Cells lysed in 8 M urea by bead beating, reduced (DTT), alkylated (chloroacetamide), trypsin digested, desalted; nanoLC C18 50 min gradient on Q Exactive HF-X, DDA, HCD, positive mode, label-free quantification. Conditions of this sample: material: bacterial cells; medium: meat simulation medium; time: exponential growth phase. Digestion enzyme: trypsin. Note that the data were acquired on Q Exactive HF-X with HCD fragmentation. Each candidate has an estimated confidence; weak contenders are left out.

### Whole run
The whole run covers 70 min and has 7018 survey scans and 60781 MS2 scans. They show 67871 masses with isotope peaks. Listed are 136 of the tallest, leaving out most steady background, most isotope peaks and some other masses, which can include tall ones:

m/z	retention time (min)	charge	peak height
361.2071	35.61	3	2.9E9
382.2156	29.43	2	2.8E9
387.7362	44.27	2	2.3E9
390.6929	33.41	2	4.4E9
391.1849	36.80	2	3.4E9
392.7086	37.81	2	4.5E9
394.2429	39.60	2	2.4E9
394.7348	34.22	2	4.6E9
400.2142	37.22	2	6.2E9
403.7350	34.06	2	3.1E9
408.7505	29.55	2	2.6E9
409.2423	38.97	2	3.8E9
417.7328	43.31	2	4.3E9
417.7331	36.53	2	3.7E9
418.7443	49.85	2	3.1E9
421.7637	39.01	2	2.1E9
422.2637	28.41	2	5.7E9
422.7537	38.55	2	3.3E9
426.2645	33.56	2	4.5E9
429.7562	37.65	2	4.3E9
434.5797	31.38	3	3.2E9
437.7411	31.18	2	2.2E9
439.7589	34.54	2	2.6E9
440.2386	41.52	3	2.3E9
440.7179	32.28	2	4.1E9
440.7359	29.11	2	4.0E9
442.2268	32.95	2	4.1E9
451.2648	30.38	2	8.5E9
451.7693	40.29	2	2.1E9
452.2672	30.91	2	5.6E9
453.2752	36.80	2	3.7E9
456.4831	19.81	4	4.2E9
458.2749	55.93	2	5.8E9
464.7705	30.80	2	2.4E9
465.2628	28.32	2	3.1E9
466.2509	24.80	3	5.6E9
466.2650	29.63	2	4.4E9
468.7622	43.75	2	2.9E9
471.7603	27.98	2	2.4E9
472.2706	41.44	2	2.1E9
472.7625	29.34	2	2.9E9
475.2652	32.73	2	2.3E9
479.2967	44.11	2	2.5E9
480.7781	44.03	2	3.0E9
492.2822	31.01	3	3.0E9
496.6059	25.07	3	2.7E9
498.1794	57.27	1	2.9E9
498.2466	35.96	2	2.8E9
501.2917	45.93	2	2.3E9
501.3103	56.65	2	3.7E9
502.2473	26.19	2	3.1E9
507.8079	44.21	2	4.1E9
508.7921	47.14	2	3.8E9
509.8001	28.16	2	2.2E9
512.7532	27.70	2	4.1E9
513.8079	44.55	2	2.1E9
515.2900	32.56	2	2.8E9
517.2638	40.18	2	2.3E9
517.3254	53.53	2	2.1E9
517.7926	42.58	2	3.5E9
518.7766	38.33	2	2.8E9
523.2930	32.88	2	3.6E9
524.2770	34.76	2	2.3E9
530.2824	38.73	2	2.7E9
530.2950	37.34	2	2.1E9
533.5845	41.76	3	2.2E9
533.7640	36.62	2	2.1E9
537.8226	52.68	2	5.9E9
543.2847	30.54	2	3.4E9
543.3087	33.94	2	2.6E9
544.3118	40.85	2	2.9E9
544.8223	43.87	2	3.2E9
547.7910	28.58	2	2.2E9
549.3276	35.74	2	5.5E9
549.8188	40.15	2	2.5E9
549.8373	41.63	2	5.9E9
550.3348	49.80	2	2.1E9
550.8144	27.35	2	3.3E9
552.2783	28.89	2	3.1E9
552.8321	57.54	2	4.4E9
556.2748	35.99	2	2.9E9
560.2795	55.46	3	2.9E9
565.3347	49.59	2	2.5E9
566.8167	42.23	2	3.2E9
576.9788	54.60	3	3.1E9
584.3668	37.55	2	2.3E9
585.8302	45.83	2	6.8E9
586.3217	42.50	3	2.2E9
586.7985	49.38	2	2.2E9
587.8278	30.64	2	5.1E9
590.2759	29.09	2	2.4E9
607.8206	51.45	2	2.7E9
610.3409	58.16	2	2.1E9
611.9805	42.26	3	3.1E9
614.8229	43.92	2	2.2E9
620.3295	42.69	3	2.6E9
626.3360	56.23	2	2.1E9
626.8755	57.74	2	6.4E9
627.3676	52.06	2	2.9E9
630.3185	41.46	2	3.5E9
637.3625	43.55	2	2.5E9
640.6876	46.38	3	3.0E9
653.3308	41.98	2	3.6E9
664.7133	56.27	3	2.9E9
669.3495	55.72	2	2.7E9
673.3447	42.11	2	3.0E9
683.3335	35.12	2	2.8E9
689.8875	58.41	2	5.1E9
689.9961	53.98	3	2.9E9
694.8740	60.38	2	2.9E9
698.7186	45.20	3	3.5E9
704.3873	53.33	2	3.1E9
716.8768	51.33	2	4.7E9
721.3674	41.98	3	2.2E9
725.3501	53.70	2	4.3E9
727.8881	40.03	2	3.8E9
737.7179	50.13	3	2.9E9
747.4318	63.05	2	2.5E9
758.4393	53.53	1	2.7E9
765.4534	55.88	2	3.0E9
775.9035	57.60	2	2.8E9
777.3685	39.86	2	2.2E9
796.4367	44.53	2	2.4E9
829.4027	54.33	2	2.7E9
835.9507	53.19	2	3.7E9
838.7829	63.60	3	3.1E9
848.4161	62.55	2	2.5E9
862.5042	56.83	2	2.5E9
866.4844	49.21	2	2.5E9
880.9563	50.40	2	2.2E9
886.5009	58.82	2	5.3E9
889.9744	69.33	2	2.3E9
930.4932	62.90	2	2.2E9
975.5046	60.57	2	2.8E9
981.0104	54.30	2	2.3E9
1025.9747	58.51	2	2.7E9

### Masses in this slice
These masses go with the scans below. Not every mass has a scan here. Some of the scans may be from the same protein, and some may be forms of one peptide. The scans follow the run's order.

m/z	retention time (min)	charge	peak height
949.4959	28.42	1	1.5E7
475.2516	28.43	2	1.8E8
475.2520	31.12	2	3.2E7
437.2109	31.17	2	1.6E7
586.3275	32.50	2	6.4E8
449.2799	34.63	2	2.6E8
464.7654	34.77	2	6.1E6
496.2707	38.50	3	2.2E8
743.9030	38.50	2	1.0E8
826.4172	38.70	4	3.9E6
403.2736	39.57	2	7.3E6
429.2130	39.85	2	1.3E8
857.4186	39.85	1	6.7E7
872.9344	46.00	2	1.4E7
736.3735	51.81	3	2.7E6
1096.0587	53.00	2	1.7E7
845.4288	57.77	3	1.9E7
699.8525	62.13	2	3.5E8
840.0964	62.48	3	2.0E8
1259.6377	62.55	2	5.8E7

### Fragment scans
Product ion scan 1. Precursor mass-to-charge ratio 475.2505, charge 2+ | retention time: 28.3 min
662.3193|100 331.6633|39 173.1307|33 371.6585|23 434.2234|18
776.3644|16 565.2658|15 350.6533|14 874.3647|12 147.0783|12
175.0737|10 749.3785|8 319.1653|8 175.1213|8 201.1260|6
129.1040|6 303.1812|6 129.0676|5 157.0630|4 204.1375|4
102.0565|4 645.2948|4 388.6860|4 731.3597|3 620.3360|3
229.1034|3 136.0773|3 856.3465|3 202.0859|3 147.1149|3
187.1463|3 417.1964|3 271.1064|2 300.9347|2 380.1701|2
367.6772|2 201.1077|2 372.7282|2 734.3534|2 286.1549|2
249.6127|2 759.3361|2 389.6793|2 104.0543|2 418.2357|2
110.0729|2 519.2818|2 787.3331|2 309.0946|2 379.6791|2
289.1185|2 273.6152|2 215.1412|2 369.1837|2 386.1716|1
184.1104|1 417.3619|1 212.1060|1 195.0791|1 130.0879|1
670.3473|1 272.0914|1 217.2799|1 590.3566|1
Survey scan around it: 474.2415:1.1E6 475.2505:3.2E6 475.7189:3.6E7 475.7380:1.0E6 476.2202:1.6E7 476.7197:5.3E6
Suggested sequence: SIETTVN[Deamidated]GK
Conf.: 0.98
Marked peaks: imm E = 102.0565; y1-H2O = 129.1040; y1-NH3 = 130.0879; y1 = 147.1149; a2 = 173.1307; y4-NH3++ = 201.1077; b2 = 201.1260; y2 = 204.1375; y3 = 319.1653; y4 = 418.2357; y5 = 519.2818; y6 = 620.3360; y7 = 749.3785

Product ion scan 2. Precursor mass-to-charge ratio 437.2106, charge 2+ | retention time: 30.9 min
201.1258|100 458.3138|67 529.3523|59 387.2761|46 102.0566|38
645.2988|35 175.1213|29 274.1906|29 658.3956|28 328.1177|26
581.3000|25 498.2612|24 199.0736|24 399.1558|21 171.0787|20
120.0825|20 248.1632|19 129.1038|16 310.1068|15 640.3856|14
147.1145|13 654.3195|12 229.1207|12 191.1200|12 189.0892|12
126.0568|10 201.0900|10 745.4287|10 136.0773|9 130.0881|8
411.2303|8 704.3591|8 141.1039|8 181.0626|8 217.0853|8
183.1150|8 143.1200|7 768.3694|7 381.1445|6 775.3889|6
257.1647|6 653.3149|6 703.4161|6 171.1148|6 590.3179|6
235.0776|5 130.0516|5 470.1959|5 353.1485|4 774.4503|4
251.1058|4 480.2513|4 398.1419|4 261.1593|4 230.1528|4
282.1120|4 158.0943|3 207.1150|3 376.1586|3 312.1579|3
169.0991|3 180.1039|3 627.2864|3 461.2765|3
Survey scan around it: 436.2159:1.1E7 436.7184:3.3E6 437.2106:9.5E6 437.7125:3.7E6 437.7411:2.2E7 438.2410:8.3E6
Suggested sequence: DLM[Oxidation]SYTK
Conf.: 0.99
Marked peaks: y1-H2O = 129.1038; y1-NH3 = 130.0881; imm Y = 136.0773; y1 = 147.1145; a2 = 201.1258; b2 = 229.1207; y2-H2O = 230.1528; y2 = 248.1632; b3-CH4SO = 312.1579; b3 = 376.1586; M[Oxidation]SY internal = 398.1419; y3 = 411.2303; y4-H2O = 480.2513; y4 = 498.2612; y5-CH4SO = 581.3000; y5-H2O = 627.2864; y5 = 645.2988
Further peaks fit a co-eluting peptide: ESEAALVR, charge 2, m/z 437.74; its peaks: y1 = 175.1213; b2 = 217.0853; y2 = 274.1906; y3 = 387.2761; y4 = 458.3138; y5 = 529.3523; y6 = 658.3956; y7 = 745.4287

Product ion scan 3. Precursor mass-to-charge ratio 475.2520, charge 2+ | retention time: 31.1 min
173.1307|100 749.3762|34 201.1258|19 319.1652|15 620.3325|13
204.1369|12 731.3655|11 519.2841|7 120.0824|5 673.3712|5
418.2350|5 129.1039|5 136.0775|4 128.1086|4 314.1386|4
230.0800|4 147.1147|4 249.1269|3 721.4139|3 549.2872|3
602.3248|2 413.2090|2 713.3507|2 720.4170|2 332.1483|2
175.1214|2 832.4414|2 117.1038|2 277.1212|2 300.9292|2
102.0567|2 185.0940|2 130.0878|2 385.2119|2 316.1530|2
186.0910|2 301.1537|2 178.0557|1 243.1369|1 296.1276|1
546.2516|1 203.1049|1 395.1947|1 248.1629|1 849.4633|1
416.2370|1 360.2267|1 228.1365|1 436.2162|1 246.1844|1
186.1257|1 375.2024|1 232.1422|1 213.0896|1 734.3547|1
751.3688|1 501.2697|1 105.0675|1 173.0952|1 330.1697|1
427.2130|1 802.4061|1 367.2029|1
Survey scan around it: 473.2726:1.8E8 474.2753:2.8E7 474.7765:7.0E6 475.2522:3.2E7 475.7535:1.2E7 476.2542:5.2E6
The same precursor as scan 1, but 3 min later. Recurring here: that scan's b2, y1, y2, y3, y4, y5, y6 and y7.
Suggested sequence: SIETTVN[Deamidated]GK
Conf.: 0.99
Marked peaks: imm E = 102.0567; y1-H2O = 129.1039; y1-NH3 = 130.0878; y1 = 147.1147; a2 = 173.1307; TT-H2O internal = 185.0940; y2-H2O = 186.1257; b2 = 201.1258; TT internal = 203.1049; y2 = 204.1369; IE internal = 243.1369; y3-H2O = 301.1537; ETT-H2O internal = 314.1386; TVN[Deamidated] internal = 316.1530; y3 = 319.1652; b3 = 330.1697; ETT internal = 332.1483; b4-H2O = 413.2090; y4 = 418.2350; y5-H2O = 501.2697; y5 = 519.2841; y6-H2O = 602.3248; y6 = 620.3325; y7-H2O = 731.3655; y7 = 749.3762

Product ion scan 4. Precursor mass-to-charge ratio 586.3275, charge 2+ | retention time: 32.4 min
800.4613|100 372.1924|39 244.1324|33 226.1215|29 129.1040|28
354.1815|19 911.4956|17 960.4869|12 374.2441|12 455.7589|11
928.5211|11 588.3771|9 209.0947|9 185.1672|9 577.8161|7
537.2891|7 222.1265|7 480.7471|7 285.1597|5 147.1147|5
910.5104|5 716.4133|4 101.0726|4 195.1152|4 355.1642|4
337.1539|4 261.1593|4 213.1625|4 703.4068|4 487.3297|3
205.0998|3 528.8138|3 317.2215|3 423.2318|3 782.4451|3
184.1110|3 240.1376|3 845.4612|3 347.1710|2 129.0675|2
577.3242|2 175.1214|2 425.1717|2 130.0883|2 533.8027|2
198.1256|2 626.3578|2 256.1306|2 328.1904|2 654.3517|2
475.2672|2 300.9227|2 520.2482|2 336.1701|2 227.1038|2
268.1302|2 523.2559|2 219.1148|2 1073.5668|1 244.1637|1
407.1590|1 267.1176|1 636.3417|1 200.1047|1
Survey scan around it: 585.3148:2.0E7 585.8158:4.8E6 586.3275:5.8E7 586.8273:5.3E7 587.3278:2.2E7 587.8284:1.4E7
Suggested sequence: DKQPDTIGGLK
Conf.: 0.99
Marked peaks: imm Q = 101.0726; y1-H2O = 129.1040; y1-NH3 = 130.0883; y1 = 147.1147; b2-H2O = 226.1215; b2-NH3 = 227.1038; b2 = 244.1324; y3 = 317.2215; b3-H2O = 354.1815; b3-NH3 = 355.1642; b3 = 372.1924; y4 = 374.2441; y9-H2O++ = 455.7589; y5 = 487.3297; y10++ = 528.8138; p-H2O++ = 577.3242; p-NH3++ = 577.8161; y6 = 588.3771; y7 = 703.4068; y8-H2O = 782.4451; y8 = 800.4613; y9-H2O = 910.5104; y9-NH3 = 911.4956; y9 = 928.5211

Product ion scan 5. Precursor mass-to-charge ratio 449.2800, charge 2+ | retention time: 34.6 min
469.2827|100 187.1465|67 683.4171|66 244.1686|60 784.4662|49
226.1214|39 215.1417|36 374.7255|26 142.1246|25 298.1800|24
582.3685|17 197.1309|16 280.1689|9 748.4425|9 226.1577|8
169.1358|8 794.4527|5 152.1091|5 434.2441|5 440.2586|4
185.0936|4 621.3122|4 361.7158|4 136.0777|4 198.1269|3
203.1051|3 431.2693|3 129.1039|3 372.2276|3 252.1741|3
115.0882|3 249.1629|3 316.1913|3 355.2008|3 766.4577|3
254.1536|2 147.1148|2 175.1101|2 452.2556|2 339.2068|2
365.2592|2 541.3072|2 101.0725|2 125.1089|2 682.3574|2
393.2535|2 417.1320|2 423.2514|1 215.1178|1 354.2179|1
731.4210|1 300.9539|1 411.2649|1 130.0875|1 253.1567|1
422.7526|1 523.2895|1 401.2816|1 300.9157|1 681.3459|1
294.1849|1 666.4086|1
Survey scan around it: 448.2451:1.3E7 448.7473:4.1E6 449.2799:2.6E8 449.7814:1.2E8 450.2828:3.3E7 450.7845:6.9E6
Suggested sequence: ITTLPQPK
Conf.: 0.99
Marked peaks: imm Q = 101.0725; y1-H2O = 129.1039; y1-NH3 = 130.0875; y1 = 147.1148; TT-CO internal = 175.1101; TT-H2O internal = 185.0936; a2 = 187.1465; b2-H2O = 197.1309; PQ-CO internal = 198.1269; TT internal = 203.1051; b2 = 215.1417; PQ internal = 226.1214; y2-H2O = 226.1577; y2 = 244.1686; b3-H2O = 298.1800; b3 = 316.1913; LPQ internal = 339.2068; y3-H2O = 354.2179; y3-NH3 = 355.2008; y3 = 372.2276; b4-H2O = 411.2649; TLPQ internal = 440.2586; y4-NH3 = 452.2556; y4 = 469.2827; y5 = 582.3685; y6 = 683.4171; y7-H2O = 766.4577; y7 = 784.4662

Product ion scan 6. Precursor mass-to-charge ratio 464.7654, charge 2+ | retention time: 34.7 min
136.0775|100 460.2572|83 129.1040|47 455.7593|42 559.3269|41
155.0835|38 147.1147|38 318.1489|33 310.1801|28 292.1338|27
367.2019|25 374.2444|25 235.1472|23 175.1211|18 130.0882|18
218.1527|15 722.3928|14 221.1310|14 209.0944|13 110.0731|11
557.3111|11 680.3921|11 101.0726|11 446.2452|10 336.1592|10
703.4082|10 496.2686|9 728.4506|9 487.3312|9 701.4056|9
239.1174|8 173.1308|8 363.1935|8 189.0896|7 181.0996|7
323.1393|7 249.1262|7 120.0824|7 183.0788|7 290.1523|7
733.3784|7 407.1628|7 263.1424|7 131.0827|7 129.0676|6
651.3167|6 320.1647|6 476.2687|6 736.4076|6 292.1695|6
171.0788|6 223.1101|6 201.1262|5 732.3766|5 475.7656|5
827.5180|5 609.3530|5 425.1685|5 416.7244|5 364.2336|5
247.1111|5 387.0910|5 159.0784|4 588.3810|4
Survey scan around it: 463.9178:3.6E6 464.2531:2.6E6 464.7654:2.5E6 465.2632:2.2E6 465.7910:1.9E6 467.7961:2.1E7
Relative to scan 4, this peptide measures about 243.12 Da lighter. Recurring here: that scan's y1, y4, y5, y6 and y7.
Suggested sequence: QPDTIGGLK
Conf.: 0.99
Marked peaks: a1 = 101.0726; y1-H2O = 129.1040; y1-NH3 = 130.0882; y1 = 147.1147; b2-NH3 = 209.0944; b3-H2O = 323.1393; y4 = 374.2444; b4-NH3 = 425.1685; p-H2O++ = 455.7593; y5 = 487.3312; y6 = 588.3810; b7-H2O = 651.3167; y7 = 703.4082
Further peaks fit a co-eluting peptide: TFALHSPR, charge 2, m/z 464.76; its peaks: y1 = 175.1211; b2 = 249.1262; b3 = 320.1647; y4 = 496.2686; y5 = 609.3530; y6 = 680.3921

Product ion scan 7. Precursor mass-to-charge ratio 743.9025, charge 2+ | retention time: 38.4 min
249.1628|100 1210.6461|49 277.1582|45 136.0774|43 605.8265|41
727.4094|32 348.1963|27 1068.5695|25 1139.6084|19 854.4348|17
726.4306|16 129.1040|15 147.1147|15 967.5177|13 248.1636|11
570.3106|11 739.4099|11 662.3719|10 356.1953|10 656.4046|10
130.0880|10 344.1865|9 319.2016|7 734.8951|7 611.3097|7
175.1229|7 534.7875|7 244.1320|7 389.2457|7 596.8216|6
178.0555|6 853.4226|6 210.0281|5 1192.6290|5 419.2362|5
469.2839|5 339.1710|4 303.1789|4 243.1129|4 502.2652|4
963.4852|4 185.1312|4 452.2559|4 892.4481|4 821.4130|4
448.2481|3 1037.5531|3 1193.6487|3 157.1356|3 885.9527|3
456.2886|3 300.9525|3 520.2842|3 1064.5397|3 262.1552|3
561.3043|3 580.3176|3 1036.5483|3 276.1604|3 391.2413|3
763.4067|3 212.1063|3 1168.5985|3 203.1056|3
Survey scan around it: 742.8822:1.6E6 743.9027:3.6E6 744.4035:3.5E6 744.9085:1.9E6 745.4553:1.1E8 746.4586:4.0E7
Suggested sequence: YIAATIDKYEATK
Conf.: 0.99
Marked peaks: y1-H2O = 129.1040; y1-NH3 = 130.0880; imm Y = 136.0774; y1 = 147.1147; IA-CO internal = 157.1356; IA internal = 185.1312; DK internal = 244.1320; y2 = 248.1636; a2 = 249.1628; b2 = 277.1582; y3 = 319.2016; b3 = 348.1963; a4 = 391.2413; b4 = 419.2362; y4 = 448.2481; b5 = 520.2842; y9++ = 534.7875; y10-H2O++ = 561.3043; y10++ = 570.3106; y11-H2O++ = 596.8216; y11++ = 605.8265; y5 = 611.3097; y12++ = 662.3719; p-H2O++ = 734.8951; y6 = 739.4099; y7 = 854.4348; y8 = 967.5177; y9 = 1068.5695; y10 = 1139.6084; b10 = 1168.5985; y11-H2O = 1192.6290; y11 = 1210.6461

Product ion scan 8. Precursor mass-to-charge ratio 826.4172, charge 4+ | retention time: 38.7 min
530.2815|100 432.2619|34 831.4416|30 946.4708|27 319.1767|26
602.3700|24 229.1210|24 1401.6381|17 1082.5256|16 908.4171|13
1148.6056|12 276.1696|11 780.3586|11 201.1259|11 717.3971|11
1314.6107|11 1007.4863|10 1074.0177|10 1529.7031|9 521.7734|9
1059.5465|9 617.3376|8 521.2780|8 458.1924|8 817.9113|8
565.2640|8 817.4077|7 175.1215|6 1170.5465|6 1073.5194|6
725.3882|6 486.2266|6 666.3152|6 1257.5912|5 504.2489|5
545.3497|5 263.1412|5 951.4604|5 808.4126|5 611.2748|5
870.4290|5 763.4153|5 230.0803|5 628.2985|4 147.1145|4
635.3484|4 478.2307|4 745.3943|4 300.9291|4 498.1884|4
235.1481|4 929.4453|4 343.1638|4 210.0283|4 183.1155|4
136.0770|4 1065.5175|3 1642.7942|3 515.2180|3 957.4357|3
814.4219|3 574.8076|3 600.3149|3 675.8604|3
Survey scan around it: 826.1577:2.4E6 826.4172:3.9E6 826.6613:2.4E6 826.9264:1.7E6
Suggested sequence: unknown

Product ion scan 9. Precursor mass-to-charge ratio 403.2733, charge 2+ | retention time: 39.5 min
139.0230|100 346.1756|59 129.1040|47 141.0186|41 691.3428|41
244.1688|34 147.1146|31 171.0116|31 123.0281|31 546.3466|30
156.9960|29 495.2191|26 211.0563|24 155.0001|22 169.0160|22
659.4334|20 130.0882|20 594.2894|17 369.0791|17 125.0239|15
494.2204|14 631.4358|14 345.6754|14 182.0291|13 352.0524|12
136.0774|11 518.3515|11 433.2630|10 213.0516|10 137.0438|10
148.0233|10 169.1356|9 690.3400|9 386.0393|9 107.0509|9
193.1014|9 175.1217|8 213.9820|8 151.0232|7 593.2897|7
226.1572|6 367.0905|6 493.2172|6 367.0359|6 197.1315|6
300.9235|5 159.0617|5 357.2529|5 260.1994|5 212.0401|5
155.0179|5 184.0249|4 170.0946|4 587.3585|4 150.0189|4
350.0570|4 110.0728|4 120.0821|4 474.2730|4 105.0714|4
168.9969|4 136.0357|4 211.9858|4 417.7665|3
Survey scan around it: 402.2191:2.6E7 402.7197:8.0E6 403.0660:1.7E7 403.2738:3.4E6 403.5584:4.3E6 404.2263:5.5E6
Suggested sequence: no peptide assigned

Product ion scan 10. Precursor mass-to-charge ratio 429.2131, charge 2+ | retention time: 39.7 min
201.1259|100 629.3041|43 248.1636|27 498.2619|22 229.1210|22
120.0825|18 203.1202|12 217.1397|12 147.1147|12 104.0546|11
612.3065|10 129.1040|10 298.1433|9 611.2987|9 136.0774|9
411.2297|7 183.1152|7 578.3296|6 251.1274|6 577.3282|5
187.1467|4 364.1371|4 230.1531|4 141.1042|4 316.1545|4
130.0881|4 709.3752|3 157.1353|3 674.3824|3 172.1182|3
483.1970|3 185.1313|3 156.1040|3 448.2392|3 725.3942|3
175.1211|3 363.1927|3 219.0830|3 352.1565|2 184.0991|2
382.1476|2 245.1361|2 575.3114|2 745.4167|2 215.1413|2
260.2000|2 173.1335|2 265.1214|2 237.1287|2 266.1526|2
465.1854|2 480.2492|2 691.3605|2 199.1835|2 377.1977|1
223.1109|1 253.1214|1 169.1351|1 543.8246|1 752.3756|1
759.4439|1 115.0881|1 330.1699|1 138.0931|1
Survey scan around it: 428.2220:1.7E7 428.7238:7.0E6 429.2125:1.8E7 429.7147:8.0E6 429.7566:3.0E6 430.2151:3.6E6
Compared with scan 2, this peptide measures about 16.00 Da lighter. Recurring here: that scan's b2, y1, y2, y3 and y4. Shifted by that mass: scan 2's y5 to 629.3041.
Suggested sequence: DLMSYTK
Conf.: 0.95
Marked peaks: imm M = 104.0546; y1-H2O = 129.1040; y1-NH3 = 130.0881; imm Y = 136.0774; y1 = 147.1147; a2 = 201.1259; LM-CO internal = 217.1397; MS internal = 219.0830; b2 = 229.1210; y2-H2O = 230.1531; YT-CO internal = 237.1287; LM internal = 245.1361; y2 = 248.1636; YT internal = 265.1214; SYT internal = 352.1565; MSY-H2O internal = 364.1371; MSY internal = 382.1476; y3 = 411.2297; y4-H2O = 480.2492; MSYT internal = 483.1970; y4 = 498.2619; y5-H2O = 611.2987; y5 = 629.3041

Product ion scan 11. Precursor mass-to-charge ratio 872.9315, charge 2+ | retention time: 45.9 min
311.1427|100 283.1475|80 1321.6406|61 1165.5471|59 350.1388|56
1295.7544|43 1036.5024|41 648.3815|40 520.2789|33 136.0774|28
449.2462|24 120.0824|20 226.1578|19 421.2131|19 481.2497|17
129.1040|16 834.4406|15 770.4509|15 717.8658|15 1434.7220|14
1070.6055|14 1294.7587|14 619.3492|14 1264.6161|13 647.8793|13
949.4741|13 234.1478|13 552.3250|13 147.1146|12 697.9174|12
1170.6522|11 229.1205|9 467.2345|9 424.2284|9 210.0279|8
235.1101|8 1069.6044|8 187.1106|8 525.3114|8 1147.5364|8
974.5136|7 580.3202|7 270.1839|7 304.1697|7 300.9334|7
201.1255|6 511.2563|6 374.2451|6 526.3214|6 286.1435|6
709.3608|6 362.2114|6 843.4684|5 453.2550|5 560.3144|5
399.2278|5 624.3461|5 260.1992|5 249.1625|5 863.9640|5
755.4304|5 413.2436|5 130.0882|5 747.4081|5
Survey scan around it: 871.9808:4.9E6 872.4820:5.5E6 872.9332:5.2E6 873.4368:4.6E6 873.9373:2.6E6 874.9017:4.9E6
Suggested sequence: FYIGVESDSQVASQSK
Conf.: 0.99
Marked peaks: imm F = 120.0824; y1-H2O = 129.1040; y1-NH3 = 130.0882; imm Y = 136.0774; y1 = 147.1146; VE-CO internal = 201.1255; VE internal = 229.1205; y2 = 234.1478; IGV internal = 270.1839; a2 = 283.1475; GVE internal = 286.1435; b2 = 311.1427; y3 = 362.2114; IGVE internal = 399.2278; b3 = 424.2284; a4 = 453.2550; b4 = 481.2497; y5 = 520.2789; a5 = 552.3250; b5 = 580.3202; y6 = 619.3492; b6 = 709.3608; y14++ = 717.8658; y7 = 747.4081; y8 = 834.4406; y9 = 949.4741; y10 = 1036.5024; y11-H2O = 1147.5364; y11 = 1165.5471; y12 = 1264.6161; y13 = 1321.6406; y14 = 1434.7220

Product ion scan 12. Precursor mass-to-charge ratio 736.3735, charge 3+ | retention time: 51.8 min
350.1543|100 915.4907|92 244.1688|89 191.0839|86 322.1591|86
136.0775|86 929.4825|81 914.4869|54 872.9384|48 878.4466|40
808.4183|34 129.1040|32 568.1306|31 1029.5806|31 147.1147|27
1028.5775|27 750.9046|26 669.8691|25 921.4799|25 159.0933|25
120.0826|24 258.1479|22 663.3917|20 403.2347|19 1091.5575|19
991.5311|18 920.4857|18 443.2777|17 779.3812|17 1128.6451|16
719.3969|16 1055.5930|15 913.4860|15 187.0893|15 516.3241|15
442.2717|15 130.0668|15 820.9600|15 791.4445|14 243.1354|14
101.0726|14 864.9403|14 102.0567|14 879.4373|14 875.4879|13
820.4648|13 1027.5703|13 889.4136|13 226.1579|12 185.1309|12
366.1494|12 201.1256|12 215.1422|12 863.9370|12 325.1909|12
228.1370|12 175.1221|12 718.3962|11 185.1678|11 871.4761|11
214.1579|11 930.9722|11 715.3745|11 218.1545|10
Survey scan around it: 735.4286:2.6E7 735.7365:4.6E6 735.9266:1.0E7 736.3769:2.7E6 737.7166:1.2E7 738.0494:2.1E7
Suggested sequence: YWLEDGSW[Oxidation]VAIRPSGTEPK
Conf.: 0.70
Marked peaks: imm E = 102.0567; y1-H2O = 129.1040; imm Y = 136.0775; y1 = 147.1147; imm W = 159.0933; AI internal = 185.1309; LE-CO internal = 215.1422; y2-H2O = 226.1579; LE internal = 243.1354; y2 = 244.1688; a2 = 322.1591; b2 = 350.1543; y12-H2O++ = 669.8691; y7 = 715.3745; y14++ = 750.9046; y15++ = 808.4183; y16-H2O++ = 863.9370; y8 = 871.4761; y16++ = 872.9384; y17-H2O++ = 920.4857; y17++ = 929.4825; y10 = 1055.5930

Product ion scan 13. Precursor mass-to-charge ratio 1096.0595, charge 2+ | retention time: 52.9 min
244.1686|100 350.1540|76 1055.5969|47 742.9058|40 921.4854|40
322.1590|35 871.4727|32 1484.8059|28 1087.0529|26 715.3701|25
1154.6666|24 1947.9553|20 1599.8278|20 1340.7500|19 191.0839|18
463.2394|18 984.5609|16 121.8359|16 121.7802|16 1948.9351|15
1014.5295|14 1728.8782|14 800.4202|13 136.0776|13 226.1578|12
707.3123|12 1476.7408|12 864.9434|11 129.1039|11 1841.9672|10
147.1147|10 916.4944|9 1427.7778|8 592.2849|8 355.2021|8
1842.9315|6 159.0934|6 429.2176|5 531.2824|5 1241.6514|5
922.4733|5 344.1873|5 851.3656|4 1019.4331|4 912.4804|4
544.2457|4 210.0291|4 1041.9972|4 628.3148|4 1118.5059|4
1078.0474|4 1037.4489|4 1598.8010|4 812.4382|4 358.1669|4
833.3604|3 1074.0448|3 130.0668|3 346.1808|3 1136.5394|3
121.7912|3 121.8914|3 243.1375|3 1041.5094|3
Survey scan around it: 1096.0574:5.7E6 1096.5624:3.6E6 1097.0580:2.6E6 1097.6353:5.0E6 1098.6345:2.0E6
Suggested sequence: YWLEDGSWVAIRPSGTEPK
Conf.: 0.99
Marked peaks: y1-H2O = 129.1039; imm Y = 136.0776; y1 = 147.1147; imm W = 159.0934; y2-H2O = 226.1578; LE internal = 243.1375; y2 = 244.1686; a2 = 322.1590; b2 = 350.1540; y3-H2O = 355.2021; LED internal = 358.1669; WLE internal = 429.2176; b3 = 463.2394; y5 = 531.2824; WLED internal = 544.2457; b4 = 592.2849; b5 = 707.3123; y7 = 715.3701; y14++ = 742.9058; y15++ = 800.4202; b7-H2O = 833.3604; b7 = 851.3656; y16++ = 864.9434; y8 = 871.4727; y17-H2O++ = 912.4804; y17++ = 921.4854; y9 = 984.5609; y18++ = 1014.5295; b8-H2O = 1019.4331; b8 = 1037.4489; y10 = 1055.5969; p-H2O++ = 1087.0529; b9-H2O = 1118.5059; y11 = 1154.6666; y12 = 1340.7500; y13 = 1427.7778; b12 = 1476.7408; y14 = 1484.8059; y15 = 1599.8278; y16 = 1728.8782; y17 = 1841.9672; b17 = 1947.9553

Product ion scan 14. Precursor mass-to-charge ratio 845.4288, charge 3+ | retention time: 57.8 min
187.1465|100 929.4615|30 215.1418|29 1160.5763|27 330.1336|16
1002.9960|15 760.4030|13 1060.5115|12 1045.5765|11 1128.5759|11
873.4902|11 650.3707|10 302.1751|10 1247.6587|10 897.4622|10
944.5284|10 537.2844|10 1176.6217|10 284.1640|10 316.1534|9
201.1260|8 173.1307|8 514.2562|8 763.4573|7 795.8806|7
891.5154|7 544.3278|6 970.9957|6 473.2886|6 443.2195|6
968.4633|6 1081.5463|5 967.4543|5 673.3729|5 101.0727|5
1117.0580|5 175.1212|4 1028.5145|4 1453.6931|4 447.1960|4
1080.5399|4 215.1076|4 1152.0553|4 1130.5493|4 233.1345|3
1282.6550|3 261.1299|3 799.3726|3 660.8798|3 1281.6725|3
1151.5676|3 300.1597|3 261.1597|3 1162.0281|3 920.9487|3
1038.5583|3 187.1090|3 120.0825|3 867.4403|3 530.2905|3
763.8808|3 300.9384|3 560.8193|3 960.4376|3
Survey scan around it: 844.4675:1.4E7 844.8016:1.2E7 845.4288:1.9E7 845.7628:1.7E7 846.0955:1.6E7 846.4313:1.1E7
Suggested sequence: TISLDFPGIHGNDEM[Oxidation]GAIISQFR
Conf.: 0.99
Marked peaks: imm Q = 101.0727; imm F = 120.0825; IS-CO internal = 173.1307; y1 = 175.1212; a2 = 187.1465; IS internal = 201.1260; b2 = 215.1418; b3-H2O = 284.1640; b3 = 302.1751; SLD internal = 316.1534; b5 = 530.2905; y4 = 537.2844; y5 = 650.3707; y6 = 763.4573; y14-CH4SO++ = 763.8808; y14++ = 795.8806; y8 = 891.5154; y17-CH4SO++ = 897.4622; y17-NH3++ = 920.9487; y17++ = 929.4615; b9 = 944.5284; y18-CH4SO++ = 970.9957; y18++ = 1002.9960; y19-CH4SO++ = 1028.5145; y9 = 1038.5583; y19++ = 1060.5115; y20++ = 1117.0580; y21-CH4SO++ = 1128.5759; y21-H2O++ = 1151.5676; y21-NH3++ = 1152.0553; y21++ = 1160.5763; y13 = 1453.6931
Further peaks fit a co-eluting peptide: DVDIAMTALSEAGIQR, charge 2, m/z 845.44; its peaks: b2 = 215.1076; b3 = 330.1336; b4 = 443.2195; y4 = 473.2886; b5 = 514.2562; y5 = 544.3278; y6 = 673.3729; y7 = 760.4030; y8 = 873.4902; y10 = 1045.5765; y11 = 1176.6217; y12 = 1247.6587

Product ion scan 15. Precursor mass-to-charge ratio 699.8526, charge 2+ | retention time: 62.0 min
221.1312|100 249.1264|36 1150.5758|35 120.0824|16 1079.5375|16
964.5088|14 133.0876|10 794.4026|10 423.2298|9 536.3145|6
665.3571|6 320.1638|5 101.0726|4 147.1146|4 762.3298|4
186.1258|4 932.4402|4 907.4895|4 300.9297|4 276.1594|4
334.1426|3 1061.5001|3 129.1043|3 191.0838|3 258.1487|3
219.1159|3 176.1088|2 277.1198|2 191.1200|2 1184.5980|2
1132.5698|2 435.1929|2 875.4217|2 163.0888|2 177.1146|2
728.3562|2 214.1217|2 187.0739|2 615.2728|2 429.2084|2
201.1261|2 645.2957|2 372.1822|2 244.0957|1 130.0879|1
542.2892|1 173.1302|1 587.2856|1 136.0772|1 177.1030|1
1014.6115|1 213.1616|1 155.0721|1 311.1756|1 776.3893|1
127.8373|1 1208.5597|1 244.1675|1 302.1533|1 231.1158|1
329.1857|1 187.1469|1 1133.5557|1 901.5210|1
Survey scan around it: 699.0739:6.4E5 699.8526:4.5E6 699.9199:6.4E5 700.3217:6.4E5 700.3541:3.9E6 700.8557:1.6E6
Suggested sequence: TFADGLEELFEK
Conf.: 0.99
Marked peaks: imm F = 120.0824; y1-H2O = 129.1043; y1-NH3 = 130.0879; y1 = 147.1146; AD internal = 187.0739; FA-CO internal = 191.1200; FA internal = 219.1159; a2 = 221.1312; b2-H2O = 231.1158; ADG internal = 244.0957; b2 = 249.1264; y2-H2O = 258.1487; y2 = 276.1594; FE internal = 277.1198; b3-H2O = 302.1533; b3 = 320.1638; FAD internal = 334.1426; LEE internal = 372.1822; y3 = 423.2298; b4 = 435.1929; y4 = 536.3145; b6-H2O = 587.2856; y5 = 665.3571; y6-H2O = 776.3893; y6 = 794.4026; y7 = 907.4895; y8 = 964.5088; y9 = 1079.5375; y10-H2O = 1132.5698; y10-NH3 = 1133.5557; y10 = 1150.5758

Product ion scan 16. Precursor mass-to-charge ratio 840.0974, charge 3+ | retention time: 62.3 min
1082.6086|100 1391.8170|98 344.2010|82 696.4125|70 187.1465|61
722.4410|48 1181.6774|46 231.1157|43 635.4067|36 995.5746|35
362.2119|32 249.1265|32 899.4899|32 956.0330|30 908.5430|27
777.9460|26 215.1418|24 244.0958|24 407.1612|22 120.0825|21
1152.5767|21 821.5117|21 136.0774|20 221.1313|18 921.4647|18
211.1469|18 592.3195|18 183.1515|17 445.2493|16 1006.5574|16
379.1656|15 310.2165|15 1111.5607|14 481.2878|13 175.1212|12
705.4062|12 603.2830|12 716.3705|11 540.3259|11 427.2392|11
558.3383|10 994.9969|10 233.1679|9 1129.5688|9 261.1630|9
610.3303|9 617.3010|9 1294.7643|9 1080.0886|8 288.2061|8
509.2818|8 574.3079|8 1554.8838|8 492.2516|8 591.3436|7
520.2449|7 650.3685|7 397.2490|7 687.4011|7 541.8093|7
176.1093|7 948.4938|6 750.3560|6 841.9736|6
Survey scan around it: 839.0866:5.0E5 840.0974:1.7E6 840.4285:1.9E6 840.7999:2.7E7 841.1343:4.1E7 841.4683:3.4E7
Relative to scan 14, this peptide measures about 15.99 Da lighter. The peaks in common include that scan's b2, y1 and y5. Moved by the same mass, divided by the ion's charge: that scan's y17++ to 921.4647, y18++ to 994.9969, y21++ to 1152.5767.
Suggested sequence: TISLDFPGIHGNDEMGAIISQFR
Conf.: 0.60
Marked peaks: imm F = 120.0825; y1 = 175.1212; a2 = 187.1465; b2 = 215.1418; b4-H2O = 397.2490; y5 = 650.3685; y17++ = 921.4647; y18++ = 994.9969; y21++ = 1152.5767
Further peaks fit a co-eluting peptide: FTLFTINGAYPIVSSSVSPHLLR, charge 3, m/z 840.47; its peaks: b2 = 249.1265; y2 = 288.2061; b3 = 362.2119; b4 = 509.2818; b5 = 610.3303; y5 = 635.4067; y6 = 722.4410; y7 = 821.5117; y8 = 908.5430; y9 = 995.5746; y10 = 1082.6086; y11 = 1181.6774; y12 = 1294.7643; y13 = 1391.8170; y14 = 1554.8838

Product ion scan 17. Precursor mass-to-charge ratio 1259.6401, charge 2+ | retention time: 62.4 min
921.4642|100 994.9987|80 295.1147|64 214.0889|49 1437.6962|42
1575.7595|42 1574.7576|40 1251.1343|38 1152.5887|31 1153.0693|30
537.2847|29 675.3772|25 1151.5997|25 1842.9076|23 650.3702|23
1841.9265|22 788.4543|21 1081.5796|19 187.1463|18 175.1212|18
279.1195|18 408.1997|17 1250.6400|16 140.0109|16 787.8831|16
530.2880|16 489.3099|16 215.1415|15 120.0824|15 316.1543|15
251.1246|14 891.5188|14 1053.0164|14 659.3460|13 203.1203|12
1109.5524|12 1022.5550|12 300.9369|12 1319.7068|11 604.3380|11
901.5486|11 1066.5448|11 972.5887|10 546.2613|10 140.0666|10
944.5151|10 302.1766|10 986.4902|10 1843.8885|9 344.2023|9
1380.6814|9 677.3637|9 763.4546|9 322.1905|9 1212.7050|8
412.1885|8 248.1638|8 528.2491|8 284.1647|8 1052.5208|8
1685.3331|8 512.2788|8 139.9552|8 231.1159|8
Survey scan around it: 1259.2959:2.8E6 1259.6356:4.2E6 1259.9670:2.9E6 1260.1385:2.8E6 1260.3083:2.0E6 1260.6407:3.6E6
Against scan 14, this peptide measures about 16.00 Da lighter. Recurring here: that scan's b3, b5, b9, y1, y4, y5, y6 and y8. Moved by the same mass, divided by the ion's charge: scan 14's y9 to 1022.5550, y13 to 1437.6962, y14++ to 787.8831, y17++ to 921.4642, y18++ to 994.9987.
Suggested sequence: TISLDFPGIHGNDEMGAIISQFR
Conf.: 0.99
Marked peaks: imm F = 120.0824; y1 = 175.1212; a2 = 187.1463; b2 = 215.1415; b3-H2O = 284.1647; b3 = 302.1766; SLD internal = 316.1543; y2 = 322.1905; b5-H2O = 512.2788; b5 = 530.2880; y4 = 537.2847; y5 = 650.3702; b6-H2O = 659.3460; b6 = 677.3637; y6 = 763.4546; y14++ = 787.8831; y8 = 891.5188; y17++ = 921.4642; b9 = 944.5151; y18-NH3++ = 986.4902; y18++ = 994.9987; y9 = 1022.5550; y19++ = 1052.5208; y19++ isotope = 1053.0164; b10 = 1081.5796; y10 = 1151.5997; p-H2O++ = 1250.6400; p-NH3++ = 1251.1343; y12 = 1380.6814; y13 = 1437.6962; y14 = 1574.7576; y14 isotope = 1575.7595; y17 = 1841.9265

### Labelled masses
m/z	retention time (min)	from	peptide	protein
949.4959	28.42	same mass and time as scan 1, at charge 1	SIETTVN[Deamidated]GK	Phosphoglucomutase (A0ABP2B375)
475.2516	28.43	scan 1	SIETTVN[Deamidated]GK	Phosphoglucomutase (A0ABP2B375)
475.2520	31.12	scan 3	SIETTVN[Deamidated]GK	Phosphoglucomutase (A0ABP2B375)
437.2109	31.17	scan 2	DLM[Oxidation]SYTK	Phosphoglucomutase (A0ABP2B375)
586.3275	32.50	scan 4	DKQPDTIGGLK	Phosphoglucomutase (A0ABP2B375)
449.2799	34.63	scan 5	ITTLPQPK	Phosphoglucomutase (A0ABP2B375)
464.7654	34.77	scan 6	QPDTIGGLK	Phosphoglucomutase (A0ABP2B375)
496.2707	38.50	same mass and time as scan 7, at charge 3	YIAATIDKYEATK	Phosphoglucomutase (A0ABP2B375)
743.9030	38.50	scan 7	YIAATIDKYEATK	Phosphoglucomutase (A0ABP2B375)
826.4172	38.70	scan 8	no label	-
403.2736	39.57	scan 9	no label	-
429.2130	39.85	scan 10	DLMSYTK	Phosphoglucomutase (A0ABP2B375)
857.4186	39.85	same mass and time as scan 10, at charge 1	DLMSYTK	Phosphoglucomutase (A0ABP2B375)
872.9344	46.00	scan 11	FYIGVESDSQVASQSK	Phosphoglucomutase (A0ABP2B375)
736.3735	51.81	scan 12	YWLEDGSW[Oxidation]VAIRPSGTEPK (uncertain)	Phosphoglucomutase (A0ABP2B375), if the peptide is right
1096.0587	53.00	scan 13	YWLEDGSWVAIRPSGTEPK	Phosphoglucomutase (A0ABP2B375)
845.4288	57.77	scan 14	TISLDFPGIHGNDEM[Oxidation]GAIISQFR	Phosphoglucomutase (A0ABP2B375)
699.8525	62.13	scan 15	TFADGLEELFEK	Phosphoglucomutase (A0ABP2B375)
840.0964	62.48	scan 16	TISLDFPGIHGNDEMGAIISQFR (uncertain)	Phosphoglucomutase (A0ABP2B375), if the peptide is right
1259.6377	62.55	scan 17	TISLDFPGIHGNDEMGAIISQFR	Phosphoglucomutase (A0ABP2B375)

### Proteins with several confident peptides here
- Scans 1, 2, 3, 4, 5, 6, 7, 10, 11, 13, 14, 15 and 17: 10 peptides of Phosphoglucomutase (C122C_0454, A0ABP2B375). These scans cover residues 376-388, 433-444, 452-485, 495-511, 517-535, 538-553 and 560-566 of its 566 residues. Scans 12 and 16 may belong here too.